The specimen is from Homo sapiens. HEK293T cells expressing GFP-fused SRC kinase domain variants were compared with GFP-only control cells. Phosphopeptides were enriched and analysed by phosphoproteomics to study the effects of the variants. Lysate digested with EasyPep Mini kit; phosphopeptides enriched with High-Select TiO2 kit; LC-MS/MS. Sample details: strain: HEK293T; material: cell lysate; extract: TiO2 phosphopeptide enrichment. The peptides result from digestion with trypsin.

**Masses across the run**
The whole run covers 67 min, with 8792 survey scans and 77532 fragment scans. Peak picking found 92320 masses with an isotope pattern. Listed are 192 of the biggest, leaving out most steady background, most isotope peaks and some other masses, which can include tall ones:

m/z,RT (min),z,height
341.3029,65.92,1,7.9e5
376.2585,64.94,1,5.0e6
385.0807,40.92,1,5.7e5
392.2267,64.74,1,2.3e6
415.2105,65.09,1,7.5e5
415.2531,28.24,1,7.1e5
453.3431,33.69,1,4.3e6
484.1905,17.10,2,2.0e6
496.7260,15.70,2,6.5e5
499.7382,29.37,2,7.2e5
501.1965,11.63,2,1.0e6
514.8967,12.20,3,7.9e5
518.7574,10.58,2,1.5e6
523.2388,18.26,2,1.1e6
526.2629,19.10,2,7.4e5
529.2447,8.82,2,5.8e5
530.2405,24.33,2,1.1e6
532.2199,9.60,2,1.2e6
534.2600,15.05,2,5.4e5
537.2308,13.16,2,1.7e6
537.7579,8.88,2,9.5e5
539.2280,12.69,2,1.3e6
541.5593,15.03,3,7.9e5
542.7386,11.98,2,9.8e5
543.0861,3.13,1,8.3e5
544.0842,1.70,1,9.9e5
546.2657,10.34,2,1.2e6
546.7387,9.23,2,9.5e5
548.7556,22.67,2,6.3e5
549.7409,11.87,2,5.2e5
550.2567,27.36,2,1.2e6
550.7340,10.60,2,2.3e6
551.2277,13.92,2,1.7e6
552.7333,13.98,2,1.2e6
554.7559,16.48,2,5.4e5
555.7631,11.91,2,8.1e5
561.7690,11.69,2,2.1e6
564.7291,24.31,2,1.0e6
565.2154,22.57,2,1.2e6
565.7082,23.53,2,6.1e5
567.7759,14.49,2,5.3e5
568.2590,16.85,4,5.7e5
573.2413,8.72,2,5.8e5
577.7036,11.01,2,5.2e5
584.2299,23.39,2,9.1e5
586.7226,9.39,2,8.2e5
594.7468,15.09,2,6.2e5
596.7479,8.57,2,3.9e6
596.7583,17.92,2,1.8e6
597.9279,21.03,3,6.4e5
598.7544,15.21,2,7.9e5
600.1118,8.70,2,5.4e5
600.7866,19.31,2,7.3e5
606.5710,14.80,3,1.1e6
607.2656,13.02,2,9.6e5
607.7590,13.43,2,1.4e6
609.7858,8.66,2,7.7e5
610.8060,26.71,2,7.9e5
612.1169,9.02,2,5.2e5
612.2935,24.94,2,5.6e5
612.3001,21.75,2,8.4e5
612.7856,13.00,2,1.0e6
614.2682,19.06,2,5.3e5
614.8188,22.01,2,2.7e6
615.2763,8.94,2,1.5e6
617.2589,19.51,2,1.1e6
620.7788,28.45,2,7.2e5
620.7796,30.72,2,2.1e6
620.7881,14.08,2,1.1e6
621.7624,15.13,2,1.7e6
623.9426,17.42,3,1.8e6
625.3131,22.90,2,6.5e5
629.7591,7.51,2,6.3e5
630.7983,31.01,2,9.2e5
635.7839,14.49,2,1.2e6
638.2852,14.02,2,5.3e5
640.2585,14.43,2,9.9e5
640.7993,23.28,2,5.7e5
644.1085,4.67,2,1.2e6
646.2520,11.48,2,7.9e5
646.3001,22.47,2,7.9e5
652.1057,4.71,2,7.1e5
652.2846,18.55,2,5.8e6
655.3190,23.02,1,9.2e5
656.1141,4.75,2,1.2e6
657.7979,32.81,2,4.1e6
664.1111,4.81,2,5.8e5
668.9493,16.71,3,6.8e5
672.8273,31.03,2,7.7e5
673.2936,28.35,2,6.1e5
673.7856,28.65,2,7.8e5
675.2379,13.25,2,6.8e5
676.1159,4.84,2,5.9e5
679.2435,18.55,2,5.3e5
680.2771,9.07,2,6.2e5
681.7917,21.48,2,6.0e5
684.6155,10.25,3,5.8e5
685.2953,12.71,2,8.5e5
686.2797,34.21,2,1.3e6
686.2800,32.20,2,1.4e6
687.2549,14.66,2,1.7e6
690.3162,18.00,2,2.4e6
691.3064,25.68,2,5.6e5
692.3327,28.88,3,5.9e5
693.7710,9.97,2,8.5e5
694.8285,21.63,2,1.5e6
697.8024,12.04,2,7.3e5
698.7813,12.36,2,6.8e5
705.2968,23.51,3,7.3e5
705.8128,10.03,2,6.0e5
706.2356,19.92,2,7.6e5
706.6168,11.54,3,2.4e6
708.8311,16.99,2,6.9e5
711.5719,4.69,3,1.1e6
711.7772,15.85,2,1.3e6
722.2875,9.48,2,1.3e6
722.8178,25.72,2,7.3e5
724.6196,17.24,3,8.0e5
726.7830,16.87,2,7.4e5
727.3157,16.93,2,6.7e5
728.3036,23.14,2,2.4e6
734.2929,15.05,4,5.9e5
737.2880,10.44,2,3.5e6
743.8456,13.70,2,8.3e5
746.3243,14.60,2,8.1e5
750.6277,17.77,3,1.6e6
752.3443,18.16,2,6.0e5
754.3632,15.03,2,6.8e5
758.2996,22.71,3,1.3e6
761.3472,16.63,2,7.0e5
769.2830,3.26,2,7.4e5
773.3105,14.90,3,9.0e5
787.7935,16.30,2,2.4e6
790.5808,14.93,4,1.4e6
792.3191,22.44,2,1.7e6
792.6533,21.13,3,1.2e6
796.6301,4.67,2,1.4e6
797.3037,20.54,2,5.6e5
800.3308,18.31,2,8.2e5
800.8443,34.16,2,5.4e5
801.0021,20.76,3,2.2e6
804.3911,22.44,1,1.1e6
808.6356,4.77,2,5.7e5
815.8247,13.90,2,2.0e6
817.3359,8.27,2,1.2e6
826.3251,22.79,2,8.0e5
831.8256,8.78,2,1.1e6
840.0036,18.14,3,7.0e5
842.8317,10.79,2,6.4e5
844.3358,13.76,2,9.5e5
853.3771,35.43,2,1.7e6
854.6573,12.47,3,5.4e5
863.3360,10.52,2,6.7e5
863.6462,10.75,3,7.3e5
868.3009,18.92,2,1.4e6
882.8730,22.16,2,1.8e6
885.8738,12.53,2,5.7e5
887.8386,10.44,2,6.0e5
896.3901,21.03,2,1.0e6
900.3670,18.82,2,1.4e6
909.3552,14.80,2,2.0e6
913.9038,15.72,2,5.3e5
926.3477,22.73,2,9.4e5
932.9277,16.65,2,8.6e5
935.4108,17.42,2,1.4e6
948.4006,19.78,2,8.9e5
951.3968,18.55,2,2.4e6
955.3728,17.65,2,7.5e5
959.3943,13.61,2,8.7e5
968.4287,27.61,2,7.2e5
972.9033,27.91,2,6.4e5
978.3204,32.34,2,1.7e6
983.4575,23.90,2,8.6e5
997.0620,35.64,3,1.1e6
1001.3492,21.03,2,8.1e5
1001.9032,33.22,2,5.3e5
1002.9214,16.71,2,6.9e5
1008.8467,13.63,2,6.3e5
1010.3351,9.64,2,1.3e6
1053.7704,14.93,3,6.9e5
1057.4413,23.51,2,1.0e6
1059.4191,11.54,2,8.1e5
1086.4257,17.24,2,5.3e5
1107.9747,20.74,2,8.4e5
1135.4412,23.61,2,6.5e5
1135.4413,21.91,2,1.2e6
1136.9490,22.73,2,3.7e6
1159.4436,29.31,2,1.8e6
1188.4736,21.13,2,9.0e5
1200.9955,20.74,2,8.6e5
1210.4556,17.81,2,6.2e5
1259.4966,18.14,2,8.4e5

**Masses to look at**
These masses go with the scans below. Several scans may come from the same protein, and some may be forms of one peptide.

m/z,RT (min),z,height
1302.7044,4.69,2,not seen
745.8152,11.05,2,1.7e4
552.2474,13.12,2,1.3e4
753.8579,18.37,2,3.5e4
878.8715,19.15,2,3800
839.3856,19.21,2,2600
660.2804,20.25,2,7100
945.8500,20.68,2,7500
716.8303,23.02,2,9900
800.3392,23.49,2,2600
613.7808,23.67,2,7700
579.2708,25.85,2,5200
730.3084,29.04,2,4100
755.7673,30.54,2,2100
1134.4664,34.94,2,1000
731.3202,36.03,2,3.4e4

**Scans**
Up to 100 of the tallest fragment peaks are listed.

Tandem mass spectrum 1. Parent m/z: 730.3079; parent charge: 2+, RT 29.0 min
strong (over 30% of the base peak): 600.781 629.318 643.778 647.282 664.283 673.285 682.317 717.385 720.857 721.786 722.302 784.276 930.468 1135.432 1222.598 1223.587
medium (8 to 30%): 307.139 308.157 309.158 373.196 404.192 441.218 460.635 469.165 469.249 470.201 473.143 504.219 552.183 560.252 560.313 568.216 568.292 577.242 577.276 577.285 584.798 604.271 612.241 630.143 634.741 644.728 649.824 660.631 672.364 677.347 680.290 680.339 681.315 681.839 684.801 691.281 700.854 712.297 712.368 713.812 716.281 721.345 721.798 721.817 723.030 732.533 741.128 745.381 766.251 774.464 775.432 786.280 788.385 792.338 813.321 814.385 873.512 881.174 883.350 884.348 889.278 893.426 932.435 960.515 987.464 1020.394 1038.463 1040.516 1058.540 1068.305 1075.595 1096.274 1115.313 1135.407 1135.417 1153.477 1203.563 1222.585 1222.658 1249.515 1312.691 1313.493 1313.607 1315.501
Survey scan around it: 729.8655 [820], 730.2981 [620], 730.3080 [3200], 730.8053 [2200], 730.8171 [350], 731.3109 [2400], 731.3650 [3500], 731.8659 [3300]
Peptide call: NPIDHVSFY(+79.97)C(+57.02)K, very strong, 99%
Protein: Deoxynucleoside triphosphate triphosphohydrolase SAMHD1 (SAMHD1, Q9Y3Z3)
Peak labels: 784.276 (y(5)) | 673.285 (y(10)^2) | 664.283 (y(10)-H2O^2) | 1135.432 (y(8)) | 568.216 (y(8)^2) | 577.242 (b(9)^2) | 681.315 (p-H3PO4^2) | 1020.394 (y(7)) | 308.157 (b(3)-NH3) | 577.276 (b(5)) | 766.251 (y(5)-H2O) | 560.252 (b(5)-NH3) | 721.798 (p-NH3^2) | 884.348 (y(6)+i) | 883.350 (y(6)) | 1313.493 (b(10)) | 893.426 (b(8)-NH3) | 307.139 (y(2)) | 1153.477 (b(9))

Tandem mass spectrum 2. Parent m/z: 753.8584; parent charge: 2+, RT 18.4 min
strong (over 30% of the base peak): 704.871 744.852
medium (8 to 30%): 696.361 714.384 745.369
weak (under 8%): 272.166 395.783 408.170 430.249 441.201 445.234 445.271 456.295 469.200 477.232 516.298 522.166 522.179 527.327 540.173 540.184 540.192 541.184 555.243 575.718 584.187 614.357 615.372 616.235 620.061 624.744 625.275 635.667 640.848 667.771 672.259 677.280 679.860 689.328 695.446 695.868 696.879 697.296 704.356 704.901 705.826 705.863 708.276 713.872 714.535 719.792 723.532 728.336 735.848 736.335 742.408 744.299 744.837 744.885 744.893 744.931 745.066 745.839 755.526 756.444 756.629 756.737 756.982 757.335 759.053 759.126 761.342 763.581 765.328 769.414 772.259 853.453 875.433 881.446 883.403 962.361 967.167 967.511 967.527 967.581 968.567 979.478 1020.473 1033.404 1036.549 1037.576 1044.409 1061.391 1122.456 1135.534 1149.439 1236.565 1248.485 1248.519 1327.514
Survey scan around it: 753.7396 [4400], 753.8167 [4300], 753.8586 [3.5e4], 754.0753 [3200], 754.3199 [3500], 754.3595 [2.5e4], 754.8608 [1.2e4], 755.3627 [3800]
Peptide call: ESRS(+79.97)PQQSAALPR, moderate, 80%; alternatively ES(+79.97)RSPQQSAALPR, very weak, 20%
Positional isomers that this scan does not fully resolve.
Protein: Condensin-2 complex subunit H2 (NCAPH2, Q6IBW4)
Peak labels for the first candidate: 744.852 (p-H2O^2) | 704.871 (p-H3PO4^2) | 967.527 (y(9)) | 614.357 (y(6)) | 456.295 (y(4)) | 522.166 (b(4)-H2O) | 477.232 (b(9)-H3PO4^2) | 272.166 (y(2)) | 1036.549 (y(10)-H3PO4) | 527.327 (y(5)) | 540.184 (b(4)) | 1122.456 (b(10)) | 962.361 (b(8)-H2O) | 853.453 (y(8)-NH3) | 1033.404 (b(9)-H2O) | 689.328 (y(12)^2) | 742.408 (y(7))

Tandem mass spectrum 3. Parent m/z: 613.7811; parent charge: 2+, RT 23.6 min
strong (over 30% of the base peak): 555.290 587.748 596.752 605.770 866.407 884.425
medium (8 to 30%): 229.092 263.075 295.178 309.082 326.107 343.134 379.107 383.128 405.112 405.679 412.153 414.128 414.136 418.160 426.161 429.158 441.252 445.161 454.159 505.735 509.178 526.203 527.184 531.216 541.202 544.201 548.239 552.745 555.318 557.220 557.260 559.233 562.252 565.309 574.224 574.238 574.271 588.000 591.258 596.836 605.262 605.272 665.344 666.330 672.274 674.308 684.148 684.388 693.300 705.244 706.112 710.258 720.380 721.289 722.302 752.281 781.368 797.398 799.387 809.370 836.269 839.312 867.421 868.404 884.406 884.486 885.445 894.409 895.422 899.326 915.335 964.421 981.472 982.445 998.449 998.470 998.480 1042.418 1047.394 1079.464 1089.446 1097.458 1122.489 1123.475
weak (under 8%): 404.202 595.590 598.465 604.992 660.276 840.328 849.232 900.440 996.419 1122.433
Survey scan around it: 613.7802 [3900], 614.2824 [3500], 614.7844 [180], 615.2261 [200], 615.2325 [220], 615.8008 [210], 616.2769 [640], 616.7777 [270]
Peptide call: NNNSNQNFFK, very strong, 99%
Protein: General vesicular transport factor p115 (USO1, O60763)
Peak labels: 884.425 (y(7)) | 555.290 (y(4)) | 866.407 (y(7)-H2O) | 998.470 (y(8)) | 441.252 (y(3)) | 548.239 (y(9)-NH3^2) | 343.134 (b(3)) | 797.398 (y(6)) | 229.092 (b(2)) | 526.203 (b(5)-H2O) | 544.201 (b(5)) | 326.107 (b(3)-NH3) | 605.272 (p-NH3^2) | 672.274 (b(6)) | 412.153 (b(4)-H2O) | 527.184 (b(5)-NH3) | 666.330 (y(5)-NH3)

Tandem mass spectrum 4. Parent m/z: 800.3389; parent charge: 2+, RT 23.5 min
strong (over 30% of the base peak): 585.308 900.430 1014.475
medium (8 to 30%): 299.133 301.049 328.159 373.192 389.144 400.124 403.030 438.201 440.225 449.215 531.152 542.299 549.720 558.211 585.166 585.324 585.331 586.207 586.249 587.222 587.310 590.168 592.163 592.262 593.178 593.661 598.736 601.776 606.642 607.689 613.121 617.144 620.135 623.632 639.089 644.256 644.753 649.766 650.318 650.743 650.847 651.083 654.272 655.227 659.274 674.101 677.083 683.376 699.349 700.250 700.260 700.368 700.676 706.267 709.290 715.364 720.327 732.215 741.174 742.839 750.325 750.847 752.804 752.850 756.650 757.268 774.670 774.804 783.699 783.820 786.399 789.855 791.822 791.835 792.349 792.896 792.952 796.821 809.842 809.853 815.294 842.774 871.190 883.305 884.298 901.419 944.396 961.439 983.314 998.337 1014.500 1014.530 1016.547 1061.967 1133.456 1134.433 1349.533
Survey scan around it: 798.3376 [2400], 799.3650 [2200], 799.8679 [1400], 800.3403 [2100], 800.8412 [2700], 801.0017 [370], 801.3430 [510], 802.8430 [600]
Peptide call: GY(+79.97)VWNGGSNPQANR, very strong, 99%
Protein: Serine/threonine-protein kinase RIO1 (RIOK1, Q9BRS2)
Peak labels: 900.430 (y(9)) | 585.308 (y(5)) | 1014.475 (y(10)) | 791.822 (p-NH3^2) | 400.124 (b(3)) | 586.207 (b(4)) | 883.305 (b(8)-H2O) | 884.298 (b(8)-NH3) | 757.268 (b(6)) | 786.399 (y(7)) | 700.250 (b(5)) | 699.349 (y(6)) | 998.337 (b(9)-NH3) | 650.318 (y(12)^2) | 592.262 (y(11)-NH3^2) | 299.133 (int. SNP) | 558.211 (a(4))

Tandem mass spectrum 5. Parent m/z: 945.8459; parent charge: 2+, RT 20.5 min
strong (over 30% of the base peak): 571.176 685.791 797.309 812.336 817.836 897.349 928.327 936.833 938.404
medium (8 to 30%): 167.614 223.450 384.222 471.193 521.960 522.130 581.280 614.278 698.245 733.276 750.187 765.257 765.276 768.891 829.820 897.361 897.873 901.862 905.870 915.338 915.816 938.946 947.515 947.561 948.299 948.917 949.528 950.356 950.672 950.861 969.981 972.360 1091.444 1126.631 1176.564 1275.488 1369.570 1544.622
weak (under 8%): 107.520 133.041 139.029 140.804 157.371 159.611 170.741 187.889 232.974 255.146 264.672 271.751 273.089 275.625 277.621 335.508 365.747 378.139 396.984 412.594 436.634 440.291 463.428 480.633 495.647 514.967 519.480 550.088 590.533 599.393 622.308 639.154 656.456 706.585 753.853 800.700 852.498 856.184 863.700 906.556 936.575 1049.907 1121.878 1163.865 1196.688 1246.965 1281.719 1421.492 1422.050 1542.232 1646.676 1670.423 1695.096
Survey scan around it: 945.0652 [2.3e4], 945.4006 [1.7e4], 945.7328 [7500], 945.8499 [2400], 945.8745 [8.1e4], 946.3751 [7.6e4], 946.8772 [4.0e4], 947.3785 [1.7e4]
Peptide call: YY(+79.97)DSRPGGYGYGY(+79.97)GR, weak, 40%; alternatively YY(+79.97)DSRPGGYGY(+79.97)GYGR, very weak, 25%; alternatively YY(+79.97)DSRPGGY(+79.97)GYGYGR, very weak, 10%; alternatively Y(+79.97)YDSRPGGYGY(+79.97)GYGR, very weak, 5%
Positional isomers that this scan does not fully resolve.
Protein: RNA-binding protein 3 (RBM3, P98179), if the peptide is right
Peak labels for the first candidate: 936.833 (p-H2O^2) | 522.130 (b(3)) | 765.257 (b(5)) | 915.338 (y(7)) | 1369.570 (y(12)) | 972.360 (y(8))

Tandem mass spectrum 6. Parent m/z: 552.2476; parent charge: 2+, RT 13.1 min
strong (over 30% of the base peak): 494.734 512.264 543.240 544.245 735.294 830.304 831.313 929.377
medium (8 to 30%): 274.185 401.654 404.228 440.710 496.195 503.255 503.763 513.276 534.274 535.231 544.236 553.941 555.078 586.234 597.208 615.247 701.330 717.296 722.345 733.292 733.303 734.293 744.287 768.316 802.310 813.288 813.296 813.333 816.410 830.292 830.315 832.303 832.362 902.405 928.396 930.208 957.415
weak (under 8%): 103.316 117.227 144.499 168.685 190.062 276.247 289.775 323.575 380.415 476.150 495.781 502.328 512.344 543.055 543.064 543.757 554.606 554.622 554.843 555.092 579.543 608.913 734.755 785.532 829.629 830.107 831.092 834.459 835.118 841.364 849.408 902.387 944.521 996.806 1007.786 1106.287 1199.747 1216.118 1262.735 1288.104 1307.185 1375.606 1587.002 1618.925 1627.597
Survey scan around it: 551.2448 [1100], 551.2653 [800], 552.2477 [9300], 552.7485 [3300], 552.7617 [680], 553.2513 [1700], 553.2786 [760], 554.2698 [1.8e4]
Peptide call: DRVY(+79.97)SEVR, very strong, 98%
Protein: Actin-related protein 6 (ACTR6, Q9GZN1)
Peak labels: 494.734 (y(7)^2) | 929.377 (b(7)) | 543.240 (p-H2O^2) | 830.304 (b(6)) | 274.185 (y(2)) | 832.362 (y(6)) | 597.208 (b(4)-NH3) | 503.255 (p-H3PO4^2) | 733.292 (y(5)) | 586.234 (int. RVY(+79.97)S) | 802.310 (a(6)) | 813.288 (b(6)-NH3)

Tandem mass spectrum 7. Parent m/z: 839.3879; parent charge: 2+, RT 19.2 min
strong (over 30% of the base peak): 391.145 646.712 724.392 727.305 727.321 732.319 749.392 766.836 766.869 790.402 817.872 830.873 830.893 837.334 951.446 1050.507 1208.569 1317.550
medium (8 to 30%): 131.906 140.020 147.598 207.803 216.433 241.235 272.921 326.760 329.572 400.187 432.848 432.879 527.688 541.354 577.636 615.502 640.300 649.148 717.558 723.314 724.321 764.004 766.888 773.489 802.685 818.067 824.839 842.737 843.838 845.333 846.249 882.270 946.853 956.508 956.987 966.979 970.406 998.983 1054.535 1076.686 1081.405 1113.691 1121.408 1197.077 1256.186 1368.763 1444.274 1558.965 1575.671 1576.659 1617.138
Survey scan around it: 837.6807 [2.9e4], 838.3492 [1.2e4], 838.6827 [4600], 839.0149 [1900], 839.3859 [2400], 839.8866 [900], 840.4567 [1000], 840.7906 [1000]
Peptide call: TLEQHDNIVTHY(+79.97)K, moderate, 75%
Protein: General vesicular transport factor p115 (USO1, O60763), if the peptide is right
Peak labels: 790.402 (p-H3PO4^2) | 1050.507 (b(9)) | 727.321 (y(5)) | 732.319 (y(11)^2) | 830.873 (p-NH3^2) | 1317.550 (y(10)-NH3) | 951.446 (b(8)) | 724.321 (b(6)) | 723.314 (y(11)-H2O^2)

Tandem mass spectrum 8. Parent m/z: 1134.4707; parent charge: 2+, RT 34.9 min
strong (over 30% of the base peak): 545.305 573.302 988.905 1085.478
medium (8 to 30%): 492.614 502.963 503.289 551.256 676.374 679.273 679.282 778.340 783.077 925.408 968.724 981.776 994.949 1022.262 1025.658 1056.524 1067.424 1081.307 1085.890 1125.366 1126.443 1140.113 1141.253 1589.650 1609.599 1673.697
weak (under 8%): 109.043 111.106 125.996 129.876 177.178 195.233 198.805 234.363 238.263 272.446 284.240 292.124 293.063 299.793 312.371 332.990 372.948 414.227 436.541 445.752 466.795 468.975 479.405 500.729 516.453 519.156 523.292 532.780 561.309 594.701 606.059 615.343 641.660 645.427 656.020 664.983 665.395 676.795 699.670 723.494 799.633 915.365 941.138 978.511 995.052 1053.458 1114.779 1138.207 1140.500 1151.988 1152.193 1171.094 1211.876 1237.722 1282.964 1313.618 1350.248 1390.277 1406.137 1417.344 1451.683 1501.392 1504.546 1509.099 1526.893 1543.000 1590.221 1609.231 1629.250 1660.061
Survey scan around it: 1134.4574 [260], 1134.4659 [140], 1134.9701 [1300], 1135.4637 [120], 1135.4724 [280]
Peptide call: YQPLAS(+79.97)TASDNDFVT(+79.97)PEPR, weak, 40%; alternatively YQPLAST(+79.97)ASDNDFVT(+79.97)PEPR, very weak, 30%; alternatively YQPLASTAS(+79.97)DNDFVT(+79.97)PEPR, very weak, 20%
Positional isomers that this scan does not fully resolve.
Protein: Condensin complex subunit 1 (NCAPD2, Q15021)
Peak labels for the first candidate: 988.905 (y(17)^2) | 1085.478 (p-H3PO4^2) | 545.305 (a(5)) | 573.302 (b(5)) | 778.340 (y(6)) | 679.282 (y(5)) | 925.408 (y(7)) | 1589.650 (b(14)) | 1056.524 (y(9)-H3PO4) | 292.124 (b(2))

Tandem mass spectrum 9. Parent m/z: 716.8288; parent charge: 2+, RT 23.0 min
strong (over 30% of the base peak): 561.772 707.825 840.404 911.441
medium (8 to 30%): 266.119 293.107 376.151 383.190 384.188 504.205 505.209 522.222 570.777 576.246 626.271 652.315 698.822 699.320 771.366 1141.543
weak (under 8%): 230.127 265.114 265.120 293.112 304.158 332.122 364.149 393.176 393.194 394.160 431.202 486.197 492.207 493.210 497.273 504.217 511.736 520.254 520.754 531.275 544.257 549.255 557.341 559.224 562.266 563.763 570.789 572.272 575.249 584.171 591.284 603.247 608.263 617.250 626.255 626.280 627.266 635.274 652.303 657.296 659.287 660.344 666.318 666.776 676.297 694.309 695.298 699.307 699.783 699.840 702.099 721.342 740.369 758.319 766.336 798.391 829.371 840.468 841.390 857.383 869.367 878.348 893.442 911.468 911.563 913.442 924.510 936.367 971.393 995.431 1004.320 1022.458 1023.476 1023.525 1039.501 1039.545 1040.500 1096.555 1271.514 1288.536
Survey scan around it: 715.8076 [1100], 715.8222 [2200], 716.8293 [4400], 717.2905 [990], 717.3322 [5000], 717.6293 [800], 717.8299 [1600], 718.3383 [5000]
Peptide call: EYTQATIY(+79.97)VHK, very strong, 98%
Protein: Ubiquitin carboxyl-terminal hydrolase 48 (USP48, Q86UV5)
Peak labels: 840.404 (y(6)) | 911.441 (y(7)) | 707.825 (p-H2O^2) | 561.772 (y(9)-H2O^2) | 626.271 (y(4)) | 570.777 (y(9)^2) | 376.151 (b(3)-H2O) | 522.222 (b(4)) | 504.205 (b(4)-H2O) | 520.754 (y(8)^2+i) | 520.254 (y(8)^2) | 652.303 (y(10)^2) | 562.266 (y(9)-NH3^2) | 265.120 (a(2)) | 394.160 (b(3)) | 393.176 (int. YTQ) | 511.736 (y(8)-NH3^2) | 608.263 (y(4)-H2O) | 293.112 (b(2)) | 676.297 (b(6)-H2O) | 1039.501 (y(8)) | 575.249 (b(5)-H2O) | 694.309 (b(6))

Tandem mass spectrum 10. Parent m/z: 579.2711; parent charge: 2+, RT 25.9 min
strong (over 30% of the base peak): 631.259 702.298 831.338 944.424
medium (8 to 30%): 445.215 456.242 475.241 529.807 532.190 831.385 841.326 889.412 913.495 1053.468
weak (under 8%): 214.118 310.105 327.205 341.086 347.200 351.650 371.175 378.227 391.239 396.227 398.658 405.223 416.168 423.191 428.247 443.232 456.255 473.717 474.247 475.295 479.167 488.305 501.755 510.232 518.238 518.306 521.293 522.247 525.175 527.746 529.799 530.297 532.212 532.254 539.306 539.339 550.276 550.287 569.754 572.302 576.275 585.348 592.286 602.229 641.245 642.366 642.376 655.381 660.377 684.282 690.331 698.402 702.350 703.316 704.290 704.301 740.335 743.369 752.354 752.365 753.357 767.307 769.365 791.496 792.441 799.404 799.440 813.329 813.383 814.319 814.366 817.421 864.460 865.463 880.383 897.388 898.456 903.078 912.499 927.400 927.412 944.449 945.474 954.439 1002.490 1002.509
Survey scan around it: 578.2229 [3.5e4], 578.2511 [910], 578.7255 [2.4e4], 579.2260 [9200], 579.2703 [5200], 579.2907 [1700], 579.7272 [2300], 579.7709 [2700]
Peptide call: NVIEAVY(+79.97)NR, very strong, 99%
Protein: Protein phosphatase 1A (PPM1A, P35813)
Peak labels: 831.338 (y(6)) | 944.424 (y(7)) | 702.298 (y(5)) | 631.259 (y(4)) | 532.190 (y(3)) | 456.242 (b(4)) | 813.329 (y(6)-H2O) | 814.319 (y(6)-NH3) | 351.650 (y(5)^2) | 214.118 (b(2)) | 416.168 (y(6)^2) | 428.247 (a(4)) | 927.400 (y(7)-NH3) | 327.205 (b(3)) | 522.247 (y(8)^2)

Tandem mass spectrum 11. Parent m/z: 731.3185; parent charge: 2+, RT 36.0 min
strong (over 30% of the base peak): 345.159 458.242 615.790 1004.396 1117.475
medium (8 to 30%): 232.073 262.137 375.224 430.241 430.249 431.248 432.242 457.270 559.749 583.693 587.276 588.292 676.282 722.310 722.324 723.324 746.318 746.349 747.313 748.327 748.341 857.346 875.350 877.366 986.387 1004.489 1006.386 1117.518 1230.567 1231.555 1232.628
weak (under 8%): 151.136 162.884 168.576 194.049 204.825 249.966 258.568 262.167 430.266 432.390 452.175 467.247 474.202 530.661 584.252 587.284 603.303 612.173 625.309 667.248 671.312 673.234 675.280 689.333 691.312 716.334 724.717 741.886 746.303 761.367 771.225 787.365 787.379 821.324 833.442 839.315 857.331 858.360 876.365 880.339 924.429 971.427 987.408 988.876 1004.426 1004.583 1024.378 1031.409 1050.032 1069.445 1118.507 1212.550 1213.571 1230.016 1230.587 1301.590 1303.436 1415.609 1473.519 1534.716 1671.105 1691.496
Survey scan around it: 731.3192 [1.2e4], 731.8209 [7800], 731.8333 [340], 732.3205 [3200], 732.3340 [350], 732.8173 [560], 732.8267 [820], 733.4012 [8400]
Peptide call: C(+57.02)ALIEEAY(+79.97)GLDK, very strong, 99%
Protein: Importin subunit alpha-5 (KPNA1, P52294) (or a close relative)
Peak labels: 1004.396 (y(8)) | 1117.475 (y(9)) | 458.242 (b(4)) | 345.159 (b(3)) | 615.790 (y(10)^2) | 875.350 (y(7)) | 986.387 (y(8)-H2O) | 232.073 (b(2)) | 1230.567 (y(10)) | 857.346 (y(7)-H2O) | 722.310 (p-H2O^2) | 430.249 (a(4)) | 746.318 (y(6)) | 375.224 (y(3)) | 262.137 (y(2)) | 432.242 (y(4)) | 675.280 (y(5)) | 587.284 (b(5)) | 1212.550 (y(10)-H2O) | 787.365 (b(7)) | 716.334 (b(6)) | 1301.590 (y(11))

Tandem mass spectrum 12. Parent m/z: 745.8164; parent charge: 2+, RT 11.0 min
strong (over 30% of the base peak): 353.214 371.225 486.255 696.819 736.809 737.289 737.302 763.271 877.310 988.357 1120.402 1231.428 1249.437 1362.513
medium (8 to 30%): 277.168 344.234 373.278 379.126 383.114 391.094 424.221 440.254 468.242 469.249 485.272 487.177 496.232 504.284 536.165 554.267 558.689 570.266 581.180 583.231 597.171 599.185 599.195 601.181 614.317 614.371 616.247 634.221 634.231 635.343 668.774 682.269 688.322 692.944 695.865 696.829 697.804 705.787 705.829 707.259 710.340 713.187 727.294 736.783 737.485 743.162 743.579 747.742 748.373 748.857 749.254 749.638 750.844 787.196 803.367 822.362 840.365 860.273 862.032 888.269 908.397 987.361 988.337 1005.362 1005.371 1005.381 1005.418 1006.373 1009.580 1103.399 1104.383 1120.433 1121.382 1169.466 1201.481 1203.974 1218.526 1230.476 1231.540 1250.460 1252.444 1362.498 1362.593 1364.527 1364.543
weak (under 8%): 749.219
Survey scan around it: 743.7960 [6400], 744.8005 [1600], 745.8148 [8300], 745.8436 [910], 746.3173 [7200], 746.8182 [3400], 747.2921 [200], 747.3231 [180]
Peptide call: KLEDQNEY(+79.97)ESR, very strong, 99%
Protein: Oxysterol-binding protein-related protein 9 (OSBPL9, Q96SU4)
Peak labels: 737.302 (p-NH3^2) | 736.809 (p-H2O^2) | 1249.437 (y(9)) | 486.255 (b(4)) | 1231.428 (y(9)-H2O) | 1120.402 (y(8)) | 696.819 (p-H3PO4^2) | 877.310 (y(6)) | 353.214 (b(3)-H2O) | 371.225 (b(3)) | 1362.513 (y(10)) | 763.271 (y(5)) | 988.337 (y(7)-NH3) | 840.365 (b(7)-NH3) | 487.177 (int. EDQN) | 468.242 (b(4)-H2O) | 614.317 (b(5)) | 860.273 (y(6)-NH3) | 634.221 (y(4)) | 1005.371 (y(7)) | 987.361 (y(7)-H2O) | 710.340 (b(6)-H2O)

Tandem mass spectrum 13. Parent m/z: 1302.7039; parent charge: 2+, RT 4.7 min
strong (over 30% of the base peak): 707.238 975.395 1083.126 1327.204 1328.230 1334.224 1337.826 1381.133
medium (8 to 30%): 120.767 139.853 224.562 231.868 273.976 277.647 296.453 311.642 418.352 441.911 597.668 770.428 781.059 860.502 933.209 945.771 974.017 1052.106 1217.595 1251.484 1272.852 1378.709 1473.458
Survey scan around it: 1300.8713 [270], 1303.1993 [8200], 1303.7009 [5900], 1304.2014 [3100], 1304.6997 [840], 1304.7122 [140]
Peptide call: no peptide assigned

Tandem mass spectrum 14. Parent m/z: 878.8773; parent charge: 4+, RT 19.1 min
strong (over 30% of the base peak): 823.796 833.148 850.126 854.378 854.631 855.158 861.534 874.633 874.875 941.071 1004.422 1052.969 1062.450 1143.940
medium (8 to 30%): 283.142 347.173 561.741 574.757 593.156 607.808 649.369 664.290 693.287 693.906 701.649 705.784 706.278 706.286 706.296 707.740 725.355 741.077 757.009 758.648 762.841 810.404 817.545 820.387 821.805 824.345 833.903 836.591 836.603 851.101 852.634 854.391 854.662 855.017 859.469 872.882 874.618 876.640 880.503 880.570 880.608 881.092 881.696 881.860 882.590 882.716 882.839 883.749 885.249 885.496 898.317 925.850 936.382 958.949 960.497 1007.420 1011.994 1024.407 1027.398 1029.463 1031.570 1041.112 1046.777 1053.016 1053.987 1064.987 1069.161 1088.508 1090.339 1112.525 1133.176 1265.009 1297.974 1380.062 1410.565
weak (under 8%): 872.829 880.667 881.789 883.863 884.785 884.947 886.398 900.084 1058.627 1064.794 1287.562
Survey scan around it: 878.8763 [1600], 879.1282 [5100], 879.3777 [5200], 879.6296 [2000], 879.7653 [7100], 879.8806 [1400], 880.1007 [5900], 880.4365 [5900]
Peptide call: LGSASSSHGSIQESHKAS(+79.97)RDPS(+79.97)PIQDGNEDMK, very weak, 20%; alternatively LGSASSSHGSIQES(+79.97)HKASRDPS(+79.97)PIQDGNEDMK, very weak, 15%; alternatively LGSAS(+79.97)SSHGSIQESHKASRDPS(+79.97)PIQDGNEDMK, very weak, 5%
Positional isomers that this scan does not fully resolve.
Protein: Calcium/calmodulin-dependent protein kinase type IV (CAMK4, Q16566), if the peptide is right
Peak labels for the first candidate: 854.378 (p-H3PO4^4) | 854.631 (p-H3PO4^4+i) | 874.875 (p-NH3^4+i) | 1024.407 (y(17)^2) | 936.382 (y(8)) | 874.618 (p-NH3^4) | 1112.525 (b(12)) | 701.649 (b(20)^3) | 706.286 (y(12)^2+i) | 693.287 (y(6)) | 705.784 (y(12)^2) | 1265.009 (y(21)^2) | 1410.565 (y(12))

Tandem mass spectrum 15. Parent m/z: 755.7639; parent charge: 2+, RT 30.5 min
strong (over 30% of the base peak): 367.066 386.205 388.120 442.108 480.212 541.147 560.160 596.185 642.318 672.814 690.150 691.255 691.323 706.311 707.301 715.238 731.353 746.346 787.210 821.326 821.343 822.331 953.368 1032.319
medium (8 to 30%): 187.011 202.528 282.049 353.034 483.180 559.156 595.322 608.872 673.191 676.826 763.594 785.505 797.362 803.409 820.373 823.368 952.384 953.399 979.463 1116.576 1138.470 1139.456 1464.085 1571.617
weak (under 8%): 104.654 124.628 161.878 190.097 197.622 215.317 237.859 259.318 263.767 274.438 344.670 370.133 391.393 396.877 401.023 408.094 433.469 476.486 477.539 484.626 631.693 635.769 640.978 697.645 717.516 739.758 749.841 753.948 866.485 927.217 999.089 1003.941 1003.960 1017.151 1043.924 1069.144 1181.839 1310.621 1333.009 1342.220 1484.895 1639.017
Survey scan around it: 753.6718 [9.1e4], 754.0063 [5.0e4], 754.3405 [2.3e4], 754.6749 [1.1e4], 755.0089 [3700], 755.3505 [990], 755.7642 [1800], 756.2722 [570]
Peptide call: EY(+79.97)WMDPEGEM(+15.99)K, very strong, 99%
Protein: Activated RNA polymerase II transcriptional coactivator p15 (SUB1, P53999)
Peak labels: 706.311 (y(6)) | 541.147 (b(3)-H2O) | 480.212 (y(4)) | 691.255 (y(10)^2) | 787.210 (b(5)-H2O) | 821.326 (y(7)) | 1138.470 (y(9)) | 559.156 (b(3)) | 952.384 (y(8))

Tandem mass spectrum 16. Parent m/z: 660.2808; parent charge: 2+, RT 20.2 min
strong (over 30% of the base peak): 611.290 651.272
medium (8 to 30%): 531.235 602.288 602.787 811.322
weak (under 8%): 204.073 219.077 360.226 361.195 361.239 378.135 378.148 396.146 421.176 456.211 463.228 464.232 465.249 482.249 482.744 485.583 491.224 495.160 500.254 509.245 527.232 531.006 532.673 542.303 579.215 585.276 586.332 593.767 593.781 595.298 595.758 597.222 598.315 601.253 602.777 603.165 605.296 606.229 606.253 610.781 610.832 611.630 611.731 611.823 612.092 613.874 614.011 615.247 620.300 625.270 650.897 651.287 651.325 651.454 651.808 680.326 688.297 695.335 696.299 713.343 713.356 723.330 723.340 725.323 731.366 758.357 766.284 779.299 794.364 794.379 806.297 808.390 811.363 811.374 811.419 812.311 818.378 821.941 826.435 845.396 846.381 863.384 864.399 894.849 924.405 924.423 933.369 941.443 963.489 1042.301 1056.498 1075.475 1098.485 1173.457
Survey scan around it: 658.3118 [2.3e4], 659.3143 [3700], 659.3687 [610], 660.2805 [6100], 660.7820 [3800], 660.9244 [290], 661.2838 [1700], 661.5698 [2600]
Peptide call: EEHLDVAS(+79.97)PDK, very strong, 99%
Protein: Lethal(3)malignant brain tumor-like protein 2 (L3MBTL2, Q969R5)
Peak labels: 611.290 (p-H3PO4^2) | 651.272 (p-H2O^2) | 531.235 (y(9)^2) | 811.322 (y(7)) | 482.249 (y(9)-H3PO4^2) | 794.364 (b(7)) | 826.435 (y(8)-H3PO4) | 396.146 (b(3)) | 696.299 (y(6)) | 598.315 (y(6)-H3PO4) | 695.335 (a(6)) | 723.330 (b(6)) | 595.758 (y(10)^2) | 863.384 (b(8)-H3PO4) | 924.405 (y(8)) | 713.343 (y(7)-H3PO4) | 579.215 (y(5)-H2O) | 1075.475 (b(10)-H3PO4) | 509.245 (b(4)) | 963.489 (y(9)-H3PO4) | 378.135 (b(3)-H2O) | 606.253 (b(5)-H2O) | 597.222 (y(5)) | 1173.457 (b(10)) | 491.224 (b(4)-H2O)

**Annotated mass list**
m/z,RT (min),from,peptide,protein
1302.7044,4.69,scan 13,unknown,-
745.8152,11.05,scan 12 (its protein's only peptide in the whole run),KLEDQNEY(+79.97)ESR,OSBPL9 (rests on one peptide)
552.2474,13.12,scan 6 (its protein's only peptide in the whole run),DRVY(+79.97)SEVR,ACTR6 (rests on one peptide)
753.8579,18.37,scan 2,ESRS(+79.97)PQQSAALPR (site uncertain),NCAPH2
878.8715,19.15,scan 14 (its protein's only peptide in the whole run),LGSASSSHGSIQESHKAS(+79.97)RDPS(+79.97)PIQDGNEDMK (only a guess),"CAMK4, if the peptide is right (rests on one peptide)"
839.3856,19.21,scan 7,TLEQHDNIVTHY(+79.97)K (uncertain),"USO1, if the peptide is right"
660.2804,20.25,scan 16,EEHLDVAS(+79.97)PDK,L3MBTL2
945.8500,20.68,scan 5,YY(+79.97)DSRPGGYGYGY(+79.97)GR (only a guess),"RBM3, if the peptide is right"
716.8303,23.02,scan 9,EYTQATIY(+79.97)VHK,USP48
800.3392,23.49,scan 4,GY(+79.97)VWNGGSNPQANR,RIOK1
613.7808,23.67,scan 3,NNNSNQNFFK,USO1
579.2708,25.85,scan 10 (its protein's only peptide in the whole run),NVIEAVY(+79.97)NR,PPM1A (rests on one peptide)
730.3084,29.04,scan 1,NPIDHVSFY(+79.97)C(+57.02)K,SAMHD1
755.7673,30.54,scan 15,EY(+79.97)WMDPEGEM(+15.99)K,SUB1
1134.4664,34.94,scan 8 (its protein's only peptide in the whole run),YQPLAS(+79.97)TASDNDFVT(+79.97)PEPR (site uncertain),NCAPD2 (rests on one peptide)
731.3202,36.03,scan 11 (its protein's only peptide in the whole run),C(+57.02)ALIEEAY(+79.97)GLDK,KPNA1 (or a close relative) (rests on one peptide)